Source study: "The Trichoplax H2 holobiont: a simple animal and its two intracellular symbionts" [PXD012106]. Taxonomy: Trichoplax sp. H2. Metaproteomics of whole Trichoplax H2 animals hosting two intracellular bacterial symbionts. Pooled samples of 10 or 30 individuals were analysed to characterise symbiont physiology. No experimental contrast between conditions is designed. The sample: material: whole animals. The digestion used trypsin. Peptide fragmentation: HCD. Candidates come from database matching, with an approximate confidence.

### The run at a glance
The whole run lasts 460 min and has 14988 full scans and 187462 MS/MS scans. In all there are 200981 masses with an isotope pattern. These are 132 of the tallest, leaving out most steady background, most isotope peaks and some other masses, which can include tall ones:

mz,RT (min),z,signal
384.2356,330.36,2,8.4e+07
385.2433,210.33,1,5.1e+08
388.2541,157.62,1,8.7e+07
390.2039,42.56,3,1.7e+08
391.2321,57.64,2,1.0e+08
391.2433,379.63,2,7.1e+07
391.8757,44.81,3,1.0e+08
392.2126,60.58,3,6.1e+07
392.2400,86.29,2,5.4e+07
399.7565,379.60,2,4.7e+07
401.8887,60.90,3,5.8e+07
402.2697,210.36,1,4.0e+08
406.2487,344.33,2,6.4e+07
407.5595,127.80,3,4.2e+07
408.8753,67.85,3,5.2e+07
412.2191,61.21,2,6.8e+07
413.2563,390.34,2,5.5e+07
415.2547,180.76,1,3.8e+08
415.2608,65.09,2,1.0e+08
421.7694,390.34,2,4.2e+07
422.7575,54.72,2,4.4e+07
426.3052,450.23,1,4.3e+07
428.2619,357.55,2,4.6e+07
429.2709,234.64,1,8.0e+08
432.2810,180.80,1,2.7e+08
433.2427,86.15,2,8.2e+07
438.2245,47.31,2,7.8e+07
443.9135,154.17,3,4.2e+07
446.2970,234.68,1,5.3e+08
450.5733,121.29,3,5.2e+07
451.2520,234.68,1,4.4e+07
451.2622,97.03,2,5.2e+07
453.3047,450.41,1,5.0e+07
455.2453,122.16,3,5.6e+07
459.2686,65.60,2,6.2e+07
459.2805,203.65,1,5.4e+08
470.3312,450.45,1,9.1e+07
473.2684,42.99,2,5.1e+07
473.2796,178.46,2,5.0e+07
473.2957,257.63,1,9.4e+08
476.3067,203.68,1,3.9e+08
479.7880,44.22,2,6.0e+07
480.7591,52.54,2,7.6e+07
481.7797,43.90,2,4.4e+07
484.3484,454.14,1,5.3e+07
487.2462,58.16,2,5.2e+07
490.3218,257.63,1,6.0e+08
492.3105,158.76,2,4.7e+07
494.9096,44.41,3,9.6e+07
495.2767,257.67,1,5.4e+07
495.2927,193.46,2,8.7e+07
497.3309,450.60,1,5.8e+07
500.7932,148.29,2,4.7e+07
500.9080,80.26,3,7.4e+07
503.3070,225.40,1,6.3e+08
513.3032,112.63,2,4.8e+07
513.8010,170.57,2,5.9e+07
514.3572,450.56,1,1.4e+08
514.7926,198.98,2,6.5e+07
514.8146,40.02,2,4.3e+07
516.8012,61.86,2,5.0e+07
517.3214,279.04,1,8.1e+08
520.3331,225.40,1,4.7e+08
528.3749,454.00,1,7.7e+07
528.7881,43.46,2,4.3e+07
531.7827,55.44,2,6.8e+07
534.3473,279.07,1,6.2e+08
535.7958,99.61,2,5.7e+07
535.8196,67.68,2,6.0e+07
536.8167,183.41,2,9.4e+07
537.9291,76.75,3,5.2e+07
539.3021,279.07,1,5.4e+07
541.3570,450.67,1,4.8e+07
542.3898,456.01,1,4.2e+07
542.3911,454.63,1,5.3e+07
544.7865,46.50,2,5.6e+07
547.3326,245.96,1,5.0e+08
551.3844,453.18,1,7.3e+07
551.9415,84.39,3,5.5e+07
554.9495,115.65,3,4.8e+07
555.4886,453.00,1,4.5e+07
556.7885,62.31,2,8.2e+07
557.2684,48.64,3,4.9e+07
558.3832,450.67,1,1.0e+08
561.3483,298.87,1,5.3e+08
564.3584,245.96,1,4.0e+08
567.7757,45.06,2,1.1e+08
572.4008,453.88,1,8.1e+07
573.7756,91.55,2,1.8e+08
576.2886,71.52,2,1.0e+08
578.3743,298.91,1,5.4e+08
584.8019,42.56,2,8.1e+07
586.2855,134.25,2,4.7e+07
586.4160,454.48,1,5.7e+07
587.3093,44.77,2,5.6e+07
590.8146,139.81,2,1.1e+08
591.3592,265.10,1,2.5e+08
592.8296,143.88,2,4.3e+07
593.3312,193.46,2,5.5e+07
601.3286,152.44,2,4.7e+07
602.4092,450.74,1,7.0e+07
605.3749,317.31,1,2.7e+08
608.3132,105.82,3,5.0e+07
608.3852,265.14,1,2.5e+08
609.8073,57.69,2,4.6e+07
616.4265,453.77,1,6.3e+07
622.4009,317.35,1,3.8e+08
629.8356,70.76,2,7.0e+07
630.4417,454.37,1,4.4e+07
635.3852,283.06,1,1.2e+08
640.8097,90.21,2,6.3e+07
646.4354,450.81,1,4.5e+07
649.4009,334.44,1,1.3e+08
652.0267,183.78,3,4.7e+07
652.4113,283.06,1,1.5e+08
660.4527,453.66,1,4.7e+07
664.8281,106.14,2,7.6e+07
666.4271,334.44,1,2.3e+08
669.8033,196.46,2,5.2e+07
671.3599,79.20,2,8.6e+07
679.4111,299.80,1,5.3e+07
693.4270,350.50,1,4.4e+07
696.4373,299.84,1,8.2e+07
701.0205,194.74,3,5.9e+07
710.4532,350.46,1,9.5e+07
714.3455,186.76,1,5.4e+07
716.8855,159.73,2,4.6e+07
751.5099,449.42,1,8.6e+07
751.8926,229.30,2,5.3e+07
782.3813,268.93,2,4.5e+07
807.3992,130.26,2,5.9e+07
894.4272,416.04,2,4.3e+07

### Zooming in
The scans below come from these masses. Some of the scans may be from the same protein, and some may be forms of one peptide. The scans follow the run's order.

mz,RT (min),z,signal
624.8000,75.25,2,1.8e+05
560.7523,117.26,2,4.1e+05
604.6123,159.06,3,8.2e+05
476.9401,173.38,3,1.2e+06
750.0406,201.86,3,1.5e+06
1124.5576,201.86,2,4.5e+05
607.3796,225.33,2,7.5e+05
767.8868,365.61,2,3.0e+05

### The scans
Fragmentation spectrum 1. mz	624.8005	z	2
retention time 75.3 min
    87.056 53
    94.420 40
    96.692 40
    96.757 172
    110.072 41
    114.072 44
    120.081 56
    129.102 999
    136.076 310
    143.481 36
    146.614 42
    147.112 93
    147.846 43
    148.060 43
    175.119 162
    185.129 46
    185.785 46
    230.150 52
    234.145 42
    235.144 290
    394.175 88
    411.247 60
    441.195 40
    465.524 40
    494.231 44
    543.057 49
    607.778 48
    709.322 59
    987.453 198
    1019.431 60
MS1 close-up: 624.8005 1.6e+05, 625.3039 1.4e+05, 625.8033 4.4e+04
Peak annotations: 147.112 y1 +K; 234.145 y2 +S; 394.175 y3 +C(cam); 709.322 y6 +SLD; 1019.431 y8 +FY; 230.150 b2 +KT; 129.102 y1-H2O; 120.081 imm. F; 136.076 imm. Y
Peptide: KTFYSLDC(cam)SK, probability 0.99
Source protein: Radial spoke head protein 9 homolog (TRIADDRAFT_26904, B3S0N2, Trichoplax adhaerens)

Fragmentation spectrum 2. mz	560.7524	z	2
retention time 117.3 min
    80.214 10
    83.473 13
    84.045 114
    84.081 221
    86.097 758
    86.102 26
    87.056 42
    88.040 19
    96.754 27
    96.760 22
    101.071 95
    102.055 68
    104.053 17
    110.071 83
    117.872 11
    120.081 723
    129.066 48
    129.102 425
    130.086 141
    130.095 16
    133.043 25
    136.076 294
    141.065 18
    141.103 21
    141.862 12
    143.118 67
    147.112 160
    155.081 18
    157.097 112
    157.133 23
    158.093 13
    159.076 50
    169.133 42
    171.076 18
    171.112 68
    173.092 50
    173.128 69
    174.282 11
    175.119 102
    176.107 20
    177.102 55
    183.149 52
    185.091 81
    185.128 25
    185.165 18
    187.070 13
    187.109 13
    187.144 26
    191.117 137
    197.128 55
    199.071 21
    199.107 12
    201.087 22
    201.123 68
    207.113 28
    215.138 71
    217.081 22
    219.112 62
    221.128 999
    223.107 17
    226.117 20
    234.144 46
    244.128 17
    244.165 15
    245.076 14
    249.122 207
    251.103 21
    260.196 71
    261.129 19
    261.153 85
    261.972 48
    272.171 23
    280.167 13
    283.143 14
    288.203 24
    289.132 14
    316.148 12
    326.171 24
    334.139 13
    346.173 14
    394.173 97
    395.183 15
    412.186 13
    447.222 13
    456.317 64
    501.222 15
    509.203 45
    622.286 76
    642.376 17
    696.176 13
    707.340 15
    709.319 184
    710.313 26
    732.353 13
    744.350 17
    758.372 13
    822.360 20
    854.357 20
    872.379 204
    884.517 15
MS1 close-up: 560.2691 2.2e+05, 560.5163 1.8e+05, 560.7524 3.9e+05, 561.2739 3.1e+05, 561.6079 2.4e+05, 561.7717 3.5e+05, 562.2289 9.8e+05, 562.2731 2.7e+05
Relative to scan 1, the neutral mass is about 128.10 Da lighter. Recurring here: that scan's y1, y2, y3 and y6.
Peak annotations: 147.112 y1 +K; 234.144 y2 +S; 394.173 y3 +C(cam); 509.203 y4 +D; 622.286 y5 +L; 709.319 y6 +S; 872.379 y7 +Y; 249.122 b2 +TF; 412.186 b3 +Y; 129.102 y1-H2O; 130.086 y1-NH3; 501.222 y8-H2O++; 221.128 a2; 173.128 internal-SL-CO; 201.123 internal-SL; 223.107 internal-YS-CO; 251.103 internal-YS; 316.148 internal-SLD; 84.081 imm. K-NH3; 86.097 imm. L/I; 88.040 imm. D; 120.081 imm. F; 133.043 imm. C(cam); 136.076 imm. Y
Peptide: TFYSLDC(cam)SK, probability 0.99
Source protein: Radial spoke head protein 9 homolog (TRIADDRAFT_26904, B3S0N2, Trichoplax adhaerens)

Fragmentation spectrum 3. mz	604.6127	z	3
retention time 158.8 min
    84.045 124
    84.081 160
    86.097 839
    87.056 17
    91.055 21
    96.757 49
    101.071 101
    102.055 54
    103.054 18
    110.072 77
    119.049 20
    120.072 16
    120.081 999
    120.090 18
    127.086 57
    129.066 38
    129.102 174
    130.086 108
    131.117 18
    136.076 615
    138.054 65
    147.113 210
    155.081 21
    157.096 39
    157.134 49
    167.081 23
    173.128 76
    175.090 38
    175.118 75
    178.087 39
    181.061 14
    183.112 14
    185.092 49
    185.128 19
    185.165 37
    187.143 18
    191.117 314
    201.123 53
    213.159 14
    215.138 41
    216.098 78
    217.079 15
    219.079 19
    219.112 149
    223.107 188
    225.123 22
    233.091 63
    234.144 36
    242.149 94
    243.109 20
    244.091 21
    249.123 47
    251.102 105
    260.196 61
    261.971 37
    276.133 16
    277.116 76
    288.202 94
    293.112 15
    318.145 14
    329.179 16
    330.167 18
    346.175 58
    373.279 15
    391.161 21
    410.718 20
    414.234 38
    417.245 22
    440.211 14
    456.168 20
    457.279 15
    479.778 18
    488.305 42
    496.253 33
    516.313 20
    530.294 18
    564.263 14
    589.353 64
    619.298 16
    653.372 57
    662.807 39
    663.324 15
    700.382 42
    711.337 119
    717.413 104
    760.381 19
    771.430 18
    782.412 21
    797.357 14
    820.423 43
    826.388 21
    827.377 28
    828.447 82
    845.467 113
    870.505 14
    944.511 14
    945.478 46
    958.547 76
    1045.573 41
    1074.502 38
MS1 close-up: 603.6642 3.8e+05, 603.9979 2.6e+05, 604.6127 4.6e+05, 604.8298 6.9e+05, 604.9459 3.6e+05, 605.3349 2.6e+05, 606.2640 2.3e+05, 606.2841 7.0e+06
Peak annotations: 175.118 y1 +R; 288.202 y2 +I; 417.245 y3 +E; 516.313 y4 +V; 653.372 y5 +H; 782.412 y6 +E; 945.478 y7 +Y; 619.298 y9++ +YE; 662.807 y10++ +S; 711.337 y11++ +P; 797.357 y13++ +GD; 219.112 b2 +FA; 276.133 b3 +G; 391.161 b4 +D; 191.117 a2; 101.071 internal-AG-CO; 129.066 internal-AG; 157.096 internal-PS-CO; 167.081 internal-PS-H2O; 185.092 internal-PS; 244.091 internal-AGD; 293.112 internal-YE; 84.045 imm. E-H2O; 86.097 imm. L/I; 102.055 imm. E; 110.072 imm. H; 120.081 imm. F; 136.076 imm. Y
Peptide: FAGDPSYEYEHVEIR, probability 0.99
Source protein: Radial spoke head protein 9 homolog (TRIADDRAFT_26904, B3S0N2, Trichoplax adhaerens)
Apparently also in the isolation window: YSLQQTDLIK (2+, m/z 604.83): 147.113 y1; 251.102 b2; 260.196 y2; 373.279 y3; 488.305 y4; 589.353 y5; 717.413 y6; 845.467 y7

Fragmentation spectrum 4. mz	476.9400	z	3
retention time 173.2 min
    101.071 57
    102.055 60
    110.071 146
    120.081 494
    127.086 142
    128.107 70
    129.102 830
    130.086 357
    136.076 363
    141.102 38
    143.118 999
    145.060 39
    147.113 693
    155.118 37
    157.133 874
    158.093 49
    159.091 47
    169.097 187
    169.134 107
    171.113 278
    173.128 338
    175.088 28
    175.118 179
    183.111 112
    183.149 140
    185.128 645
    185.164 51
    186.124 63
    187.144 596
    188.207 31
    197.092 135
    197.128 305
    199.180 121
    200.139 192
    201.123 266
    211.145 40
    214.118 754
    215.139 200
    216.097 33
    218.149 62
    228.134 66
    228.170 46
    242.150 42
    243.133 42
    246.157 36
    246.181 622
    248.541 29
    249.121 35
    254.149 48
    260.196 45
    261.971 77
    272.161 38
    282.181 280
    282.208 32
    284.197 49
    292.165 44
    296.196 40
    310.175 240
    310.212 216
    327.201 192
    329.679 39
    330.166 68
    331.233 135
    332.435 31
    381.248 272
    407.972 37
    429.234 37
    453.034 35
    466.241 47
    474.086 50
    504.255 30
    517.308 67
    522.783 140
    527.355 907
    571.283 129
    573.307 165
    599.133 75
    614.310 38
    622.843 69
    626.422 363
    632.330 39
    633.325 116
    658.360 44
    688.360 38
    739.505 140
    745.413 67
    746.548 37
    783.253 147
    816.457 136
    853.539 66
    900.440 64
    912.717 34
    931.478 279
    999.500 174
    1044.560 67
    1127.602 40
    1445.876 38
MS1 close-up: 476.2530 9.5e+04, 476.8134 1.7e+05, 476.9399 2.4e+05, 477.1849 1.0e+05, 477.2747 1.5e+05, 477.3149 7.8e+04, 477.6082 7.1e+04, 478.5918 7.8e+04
Peak annotations: 147.113 y1 +K; 246.181 y2 +V; 517.308 y4 +RD; 632.330 y5 +D; 745.413 y6 +I; 816.457 y7 +A; 931.478 y8 +D; 466.241 y8++; 1044.560 y9 +I; 522.783 y9++; 573.307 y10++ +T; 622.843 y11++ +V; 658.360 y12++ +A; 185.128 b2 +LA; 284.197 b3 +V; 129.102 y1-H2O; 130.086 y1-NH3; 228.170 y2-H2O; 614.310 y5-H2O; 1127.602 y10-H2O; 633.325 b12-NH3++; 157.133 a2; 254.149 internal-AVT-H2O; 272.161 internal-AVT; 330.166 internal-TID; 429.234 internal-VTID
Peptide: LAVTIDAIDRDVK, probability 0.99
Source protein: Radial spoke head protein 9 homolog (TRIADDRAFT_26904, B3S0N2, Trichoplax adhaerens)

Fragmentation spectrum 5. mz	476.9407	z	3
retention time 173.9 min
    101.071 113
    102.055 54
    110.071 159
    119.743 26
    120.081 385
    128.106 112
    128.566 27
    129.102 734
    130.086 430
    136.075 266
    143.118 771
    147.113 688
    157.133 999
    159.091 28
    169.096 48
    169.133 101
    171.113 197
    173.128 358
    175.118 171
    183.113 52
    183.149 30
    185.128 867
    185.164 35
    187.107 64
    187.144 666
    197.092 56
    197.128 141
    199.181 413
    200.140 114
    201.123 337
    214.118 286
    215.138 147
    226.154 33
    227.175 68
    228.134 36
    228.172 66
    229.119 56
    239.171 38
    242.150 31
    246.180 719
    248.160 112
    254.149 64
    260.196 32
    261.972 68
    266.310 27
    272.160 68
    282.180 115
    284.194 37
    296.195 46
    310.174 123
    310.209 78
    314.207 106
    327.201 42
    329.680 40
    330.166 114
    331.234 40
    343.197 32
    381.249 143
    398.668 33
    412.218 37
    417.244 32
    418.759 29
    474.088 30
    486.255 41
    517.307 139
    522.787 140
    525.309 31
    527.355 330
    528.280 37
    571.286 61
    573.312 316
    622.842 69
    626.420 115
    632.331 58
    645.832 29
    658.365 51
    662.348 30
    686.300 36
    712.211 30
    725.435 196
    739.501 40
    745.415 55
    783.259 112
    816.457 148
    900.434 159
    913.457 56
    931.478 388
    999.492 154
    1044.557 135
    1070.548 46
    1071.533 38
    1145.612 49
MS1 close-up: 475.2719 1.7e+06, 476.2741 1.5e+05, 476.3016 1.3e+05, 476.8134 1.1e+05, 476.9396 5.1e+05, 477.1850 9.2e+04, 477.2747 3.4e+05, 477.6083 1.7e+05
The same precursor as scan 4. The peaks in common include that scan's y6, y7, y8, y9, y9++, y10++, y11++ and y12++.
Peak annotations: 147.113 y1 +K; 246.180 y2 +V; 517.307 y4 +RD; 632.331 y5 +D; 745.415 y6 +I; 816.457 y7 +A; 931.478 y8 +D; 1044.557 y9 +I; 522.787 y9++; 1145.612 y10 +T; 573.312 y10++; 622.842 y11++ +V; 658.365 y12++ +A; 185.128 b2 +LA; 284.194 b3 +V; 129.102 y1-H2O; 130.086 y1-NH3; 228.172 y2-H2O; 343.197 y3-H2O; 913.457 y8-H2O; 157.133 a2; 254.149 internal-AVT-H2O; 272.160 internal-AVT; 296.195 internal-VTI-H2O; 314.207 internal-VTI; 330.166 internal-TID
Peptide: LAVTIDAIDRDVK, probability 0.99
Source protein: Radial spoke head protein 9 homolog (TRIADDRAFT_26904, B3S0N2, Trichoplax adhaerens)

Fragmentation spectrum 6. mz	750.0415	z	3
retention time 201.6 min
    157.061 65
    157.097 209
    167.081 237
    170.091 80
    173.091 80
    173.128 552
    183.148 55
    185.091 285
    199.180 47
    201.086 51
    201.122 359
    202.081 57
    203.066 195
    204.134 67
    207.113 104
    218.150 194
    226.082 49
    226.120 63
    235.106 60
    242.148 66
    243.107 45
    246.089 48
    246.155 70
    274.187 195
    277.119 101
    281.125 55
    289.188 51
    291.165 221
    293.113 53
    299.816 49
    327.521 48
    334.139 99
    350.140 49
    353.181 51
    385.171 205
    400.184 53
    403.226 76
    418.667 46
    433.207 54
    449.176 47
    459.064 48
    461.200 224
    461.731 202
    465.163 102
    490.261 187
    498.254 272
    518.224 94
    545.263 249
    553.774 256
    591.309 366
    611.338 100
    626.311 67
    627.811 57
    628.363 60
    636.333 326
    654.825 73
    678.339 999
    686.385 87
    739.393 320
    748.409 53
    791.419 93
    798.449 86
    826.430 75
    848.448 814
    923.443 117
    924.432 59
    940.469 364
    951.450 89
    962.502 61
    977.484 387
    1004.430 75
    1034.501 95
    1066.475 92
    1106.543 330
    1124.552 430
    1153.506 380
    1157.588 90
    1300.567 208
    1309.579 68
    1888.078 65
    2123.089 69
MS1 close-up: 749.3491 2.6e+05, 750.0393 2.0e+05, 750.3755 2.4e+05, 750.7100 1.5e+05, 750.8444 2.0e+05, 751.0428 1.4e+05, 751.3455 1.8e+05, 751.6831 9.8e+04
Peak annotations: 218.150 y2 +AK; 289.188 y3 +A; 403.226 y4 +N; 490.261 y5 +S; 591.309 y6 +T; 678.339 y7 +S; 791.419 y8 +L; 848.448 y9 +G; 977.484 y10 +E; 654.825 y13++ +PSF; 498.254 b5; 611.338 b6 +I; 739.393 b7 +Q; 826.430 b8 +S; 940.469 b9 +N; 1124.552 b11 +PS; 201.122 y2-NH3; 553.774 y11-H2O++; 923.443 b9-NH3; 1106.543 b11-H2O; 183.148 a2; 157.097 internal-PS-CO; 167.081 internal-PS-H2O; 185.091 internal-PS; 202.081 internal-SN; 207.113 internal-SF-CO; 235.106 internal-SF; 242.148 internal-IQ; 277.119 internal-FE; 334.139 internal-FEG; 385.171 internal-PTGE; 461.200 internal-PSFE; 518.224 internal-PSFEG; 626.311 internal-PTGEIQ
Peptide: LPTGEIQSNPSFEGLSTSNAAK, probability 0.99
Source protein: Radial spoke head protein 9 homolog (TRIADDRAFT_26904, B3S0N2, Trichoplax adhaerens)

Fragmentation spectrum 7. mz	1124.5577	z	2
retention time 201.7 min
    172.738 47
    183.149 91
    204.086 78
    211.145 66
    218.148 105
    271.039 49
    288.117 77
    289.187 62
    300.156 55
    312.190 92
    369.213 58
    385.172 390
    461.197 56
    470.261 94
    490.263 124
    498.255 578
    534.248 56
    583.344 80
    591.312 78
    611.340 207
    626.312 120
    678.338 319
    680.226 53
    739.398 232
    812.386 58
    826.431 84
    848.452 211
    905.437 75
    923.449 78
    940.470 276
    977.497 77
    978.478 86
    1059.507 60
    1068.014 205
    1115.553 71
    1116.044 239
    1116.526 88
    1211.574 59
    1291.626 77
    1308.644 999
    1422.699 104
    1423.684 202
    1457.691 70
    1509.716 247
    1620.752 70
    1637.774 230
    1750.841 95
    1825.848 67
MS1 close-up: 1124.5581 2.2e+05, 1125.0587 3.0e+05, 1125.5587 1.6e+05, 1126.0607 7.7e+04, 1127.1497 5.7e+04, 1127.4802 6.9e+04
The same neutral mass as scan 6, at another charge and at about the same time. The peaks in common include scan 6's b9, y2, y3, y5, y6, y7, y9 and y10.
Peak annotations: 218.148 y2 +AK; 289.187 y3 +A; 490.263 y5 +SN; 591.312 y6 +T; 678.338 y7 +S; 848.452 y9 +GL; 977.497 y10 +E; 1211.574 y12 +SF; 1308.644 y13 +P; 1422.699 y14 +N; 1509.716 y15 +S; 1637.774 y16 +Q; 1750.841 y17 +I; 1068.014 y21++; 211.145 b2 +LP; 312.190 b3 +T; 369.213 b4 +G; 498.255 b5 +E; 611.340 b6 +I; 739.398 b7 +Q; 826.431 b8 +S; 940.470 b9 +N; 1457.691 b14; 1291.626 y13-NH3; 1620.752 y16-NH3; 1059.507 y21-NH3++; 923.449 b9-NH3; 183.149 a2; 470.261 a5; 583.344 a6; 1115.553 prec-H2O++; 1116.044 prec-NH3++; 288.117 internal-TGE; 300.156 internal-GEI; 385.172 internal-PTGE; 626.312 internal-PTGEIQ
Peptide: LPTGEIQSNPSFEGLSTSNAAK, probability 0.99
Source protein: Radial spoke head protein 9 homolog (TRIADDRAFT_26904, B3S0N2, Trichoplax adhaerens)

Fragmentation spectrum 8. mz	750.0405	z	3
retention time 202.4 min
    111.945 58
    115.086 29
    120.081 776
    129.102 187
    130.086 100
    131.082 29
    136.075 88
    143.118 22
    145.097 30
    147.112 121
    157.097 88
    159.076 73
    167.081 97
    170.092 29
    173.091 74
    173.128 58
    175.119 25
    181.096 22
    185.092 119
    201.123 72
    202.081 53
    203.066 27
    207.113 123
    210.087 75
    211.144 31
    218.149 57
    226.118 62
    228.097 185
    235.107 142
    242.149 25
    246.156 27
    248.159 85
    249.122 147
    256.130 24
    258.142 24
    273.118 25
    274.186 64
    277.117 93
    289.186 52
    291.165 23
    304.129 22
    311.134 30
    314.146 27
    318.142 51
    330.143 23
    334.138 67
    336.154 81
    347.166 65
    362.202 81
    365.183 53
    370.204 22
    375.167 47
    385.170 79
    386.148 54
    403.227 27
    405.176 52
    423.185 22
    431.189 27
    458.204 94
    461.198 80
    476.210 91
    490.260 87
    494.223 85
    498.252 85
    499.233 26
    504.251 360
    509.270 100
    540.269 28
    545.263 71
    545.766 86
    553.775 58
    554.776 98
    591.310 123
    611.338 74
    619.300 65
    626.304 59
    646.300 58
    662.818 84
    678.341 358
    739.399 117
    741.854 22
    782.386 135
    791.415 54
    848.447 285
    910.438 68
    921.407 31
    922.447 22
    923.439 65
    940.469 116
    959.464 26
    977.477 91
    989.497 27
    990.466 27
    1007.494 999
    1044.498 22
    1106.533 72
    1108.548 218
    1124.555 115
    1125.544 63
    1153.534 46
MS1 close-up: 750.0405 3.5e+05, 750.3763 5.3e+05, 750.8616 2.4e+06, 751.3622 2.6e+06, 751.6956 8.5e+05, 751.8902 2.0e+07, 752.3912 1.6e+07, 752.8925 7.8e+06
The same neutral mass as scan 7, in a different charge state. Recurring here: scan 7's b9, y2, y3, y5, y6, y7, y9 and y10.
Peak annotations: 147.112 y1 +K; 218.149 y2 +A; 289.186 y3 +A; 145.097 y3++; 403.227 y4 +N; 490.260 y5 +S; 591.310 y6 +T; 678.341 y7 +S; 791.415 y8 +L; 848.447 y9 +G; 977.477 y10 +E; 211.144 b2 +LP; 498.252 b5 +TGE; 611.338 b6 +I; 739.399 b7 +Q; 940.469 b9 +SN; 1124.555 b11 +PS; 129.102 y1-H2O; 130.086 y1-NH3; 201.123 y2-NH3; 959.464 y10-H2O; 553.775 y11-H2O++; 646.300 y13-NH3++; 922.447 b9-H2O; 923.439 b9-NH3; 1106.533 b11-H2O; 256.130 internal-PTG; 258.142 internal-GLS; 273.118 internal-SNA; 334.138 internal-FEG; 385.170 internal-PTGE; 461.198 internal-PSFE; 120.081 imm. F
Peptide: LPTGEIQSNPSFEGLSTSNAAK, probability 0.99
Source protein: Radial spoke head protein 9 homolog (TRIADDRAFT_26904, B3S0N2, Trichoplax adhaerens)
Apparently also in the isolation window: ASSFTPQC(cam)LFNTK (2+, m/z 750.86): 159.076 b2; 248.159 y2; 362.202 y3; 494.223 b5; 509.270 y4; 782.386 y6; 910.438 y7; 1007.494 y8; 1108.548 y9

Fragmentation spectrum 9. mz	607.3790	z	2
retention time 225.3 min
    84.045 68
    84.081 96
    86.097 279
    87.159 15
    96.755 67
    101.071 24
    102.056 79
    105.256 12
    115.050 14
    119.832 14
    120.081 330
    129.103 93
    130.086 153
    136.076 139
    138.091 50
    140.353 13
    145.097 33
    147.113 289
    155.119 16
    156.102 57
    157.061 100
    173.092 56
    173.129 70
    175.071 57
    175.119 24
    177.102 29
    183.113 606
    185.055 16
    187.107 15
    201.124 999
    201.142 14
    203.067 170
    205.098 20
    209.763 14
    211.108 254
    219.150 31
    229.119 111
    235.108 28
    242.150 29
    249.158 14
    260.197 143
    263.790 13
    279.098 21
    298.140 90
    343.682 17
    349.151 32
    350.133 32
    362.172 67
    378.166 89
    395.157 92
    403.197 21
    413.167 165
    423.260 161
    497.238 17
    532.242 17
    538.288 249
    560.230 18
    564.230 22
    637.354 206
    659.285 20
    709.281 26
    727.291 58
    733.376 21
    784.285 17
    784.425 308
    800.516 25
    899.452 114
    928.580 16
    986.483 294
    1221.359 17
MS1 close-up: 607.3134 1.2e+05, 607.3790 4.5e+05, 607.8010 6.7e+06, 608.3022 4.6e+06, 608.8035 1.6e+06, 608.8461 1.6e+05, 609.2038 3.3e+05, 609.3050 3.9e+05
Peak annotations: 147.113 y1 +K; 260.197 y2 +L; 928.580 y8; 173.092 b2 +TA; 129.103 y1-H2O; 130.086 y1-NH3; 145.097 a2; 84.045 imm. Q-NH3; 84.081 imm. K-NH3; 86.097 imm. L/I; 101.071 imm. Q
Peptide: TALQNSLLILK, probability 0.75
Source protein: Radial spoke head protein 9 homolog (TRIADDRAFT_26904, B3S0N2, Trichoplax adhaerens), if the peptide is right
Apparently also in the isolation window: EVSDFVDYIK (2+, m/z 607.80): 229.119 b2; 423.260 y3; 538.288 y4; 637.354 y5; 784.425 y6; 899.452 y7; 986.483 y8

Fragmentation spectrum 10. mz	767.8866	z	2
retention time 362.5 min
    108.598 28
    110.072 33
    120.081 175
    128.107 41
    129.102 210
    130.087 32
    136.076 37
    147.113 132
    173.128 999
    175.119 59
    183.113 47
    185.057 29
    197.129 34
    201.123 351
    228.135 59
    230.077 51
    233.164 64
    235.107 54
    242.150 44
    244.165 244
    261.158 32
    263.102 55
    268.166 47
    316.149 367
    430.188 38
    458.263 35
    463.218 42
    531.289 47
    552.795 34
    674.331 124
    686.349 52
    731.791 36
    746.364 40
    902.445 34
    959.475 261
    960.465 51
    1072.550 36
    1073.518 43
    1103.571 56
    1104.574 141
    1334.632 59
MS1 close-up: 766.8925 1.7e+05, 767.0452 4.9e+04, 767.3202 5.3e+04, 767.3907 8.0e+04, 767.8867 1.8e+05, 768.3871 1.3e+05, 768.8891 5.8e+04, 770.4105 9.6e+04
Peak annotations: 147.113 y1 +K; 244.165 y2 +P; 458.263 y4 +DV; 674.331 y6 +SE; 902.445 y8 +DI; 959.475 y9 +G; 1072.550 y10 +L; 201.123 b2 +SL; 316.149 b3 +D; 463.218 b4 +F; 129.102 y1-H2O; 130.087 y1-NH3; 183.113 b2-H2O; 173.128 a2; 197.129 internal-VP; 233.164 internal-FL-CO; 235.107 internal-DF-CO; 261.158 internal-FL; 263.102 internal-DF; 120.081 imm. F
Peptide: SLDFLGDISEDVPK, probability 0.99
Source protein: Radial spoke head protein 9 homolog (TRIADDRAFT_26904, B3S0N2, Trichoplax adhaerens)

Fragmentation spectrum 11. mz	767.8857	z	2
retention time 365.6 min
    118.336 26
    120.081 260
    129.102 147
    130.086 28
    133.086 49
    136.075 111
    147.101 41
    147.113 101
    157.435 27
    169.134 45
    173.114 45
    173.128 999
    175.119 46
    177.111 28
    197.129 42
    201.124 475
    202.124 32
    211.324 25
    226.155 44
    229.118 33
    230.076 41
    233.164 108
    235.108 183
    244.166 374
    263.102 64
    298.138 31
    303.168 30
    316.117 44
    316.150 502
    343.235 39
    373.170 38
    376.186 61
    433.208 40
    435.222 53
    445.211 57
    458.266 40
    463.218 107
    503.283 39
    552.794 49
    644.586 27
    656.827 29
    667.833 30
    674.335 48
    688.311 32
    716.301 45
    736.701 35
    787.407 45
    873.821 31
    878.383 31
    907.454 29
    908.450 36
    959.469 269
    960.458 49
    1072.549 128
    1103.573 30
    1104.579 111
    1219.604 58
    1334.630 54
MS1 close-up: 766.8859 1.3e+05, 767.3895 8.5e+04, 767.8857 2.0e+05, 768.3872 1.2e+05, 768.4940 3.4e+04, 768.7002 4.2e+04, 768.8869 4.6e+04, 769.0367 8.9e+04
Same precursor as scan 10, but 3 min later. Recurring here: scan 10's b3, b4, y1, y2, y4, y6, y9 and y10.
Peak annotations: 147.113 y1 +K; 244.166 y2 +P; 343.235 y3 +V; 458.266 y4 +D; 674.335 y6 +SE; 959.469 y9 +GDI; 1072.549 y10 +L; 1219.604 y11 +F; 1334.630 y12 +D; 667.833 y12++; 201.124 b2 +SL; 316.150 b3 +D; 463.218 b4 +F; 129.102 y1-H2O; 130.086 y1-NH3; 226.155 y2-H2O; 298.138 b3-H2O; 445.211 b4-H2O; 173.128 a2; 435.222 a4; 169.134 internal-VP-CO; 197.129 internal-VP; 229.118 internal-LD; 235.108 internal-DF-CO; 263.102 internal-DF; 373.170 internal-GDIS; 376.186 internal-LDF; 433.208 internal-DFLG; 120.081 imm. F
Peptide: SLDFLGDISEDVPK, probability 0.99
Source protein: Radial spoke head protein 9 homolog (TRIADDRAFT_26904, B3S0N2, Trichoplax adhaerens)

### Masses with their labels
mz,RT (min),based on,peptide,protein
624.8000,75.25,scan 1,KTFYSLDC(cam)SK,Radial spoke head protein 9 homolog (B3S0N2)
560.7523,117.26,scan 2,TFYSLDC(cam)SK,Radial spoke head protein 9 homolog (B3S0N2)
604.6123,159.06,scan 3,FAGDPSYEYEHVEIR,Radial spoke head protein 9 homolog (B3S0N2)
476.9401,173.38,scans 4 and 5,LAVTIDAIDRDVK,Radial spoke head protein 9 homolog (B3S0N2)
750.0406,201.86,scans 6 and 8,LPTGEIQSNPSFEGLSTSNAAK,Radial spoke head protein 9 homolog (B3S0N2)
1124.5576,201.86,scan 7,LPTGEIQSNPSFEGLSTSNAAK,Radial spoke head protein 9 homolog (B3S0N2)
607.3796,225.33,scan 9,TALQNSLLILK (uncertain),"Radial spoke head protein 9 homolog (B3S0N2), if the peptide is right"
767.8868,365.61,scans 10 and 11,SLDFLGDISEDVPK,Radial spoke head protein 9 homolog (B3S0N2)

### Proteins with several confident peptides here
- Scans 1, 2, 3, 4, 5, 6, 7, 8, 10 and 11: 6 peptides of Radial spoke head protein 9 homolog (TRIADDRAFT_26904, B3S0N2, Trichoplax adhaerens). These scans cover residues 72-81, 103-117, 141-153, 163-184 and 211-224 of its 277 residues. Scan 9 may belong here too.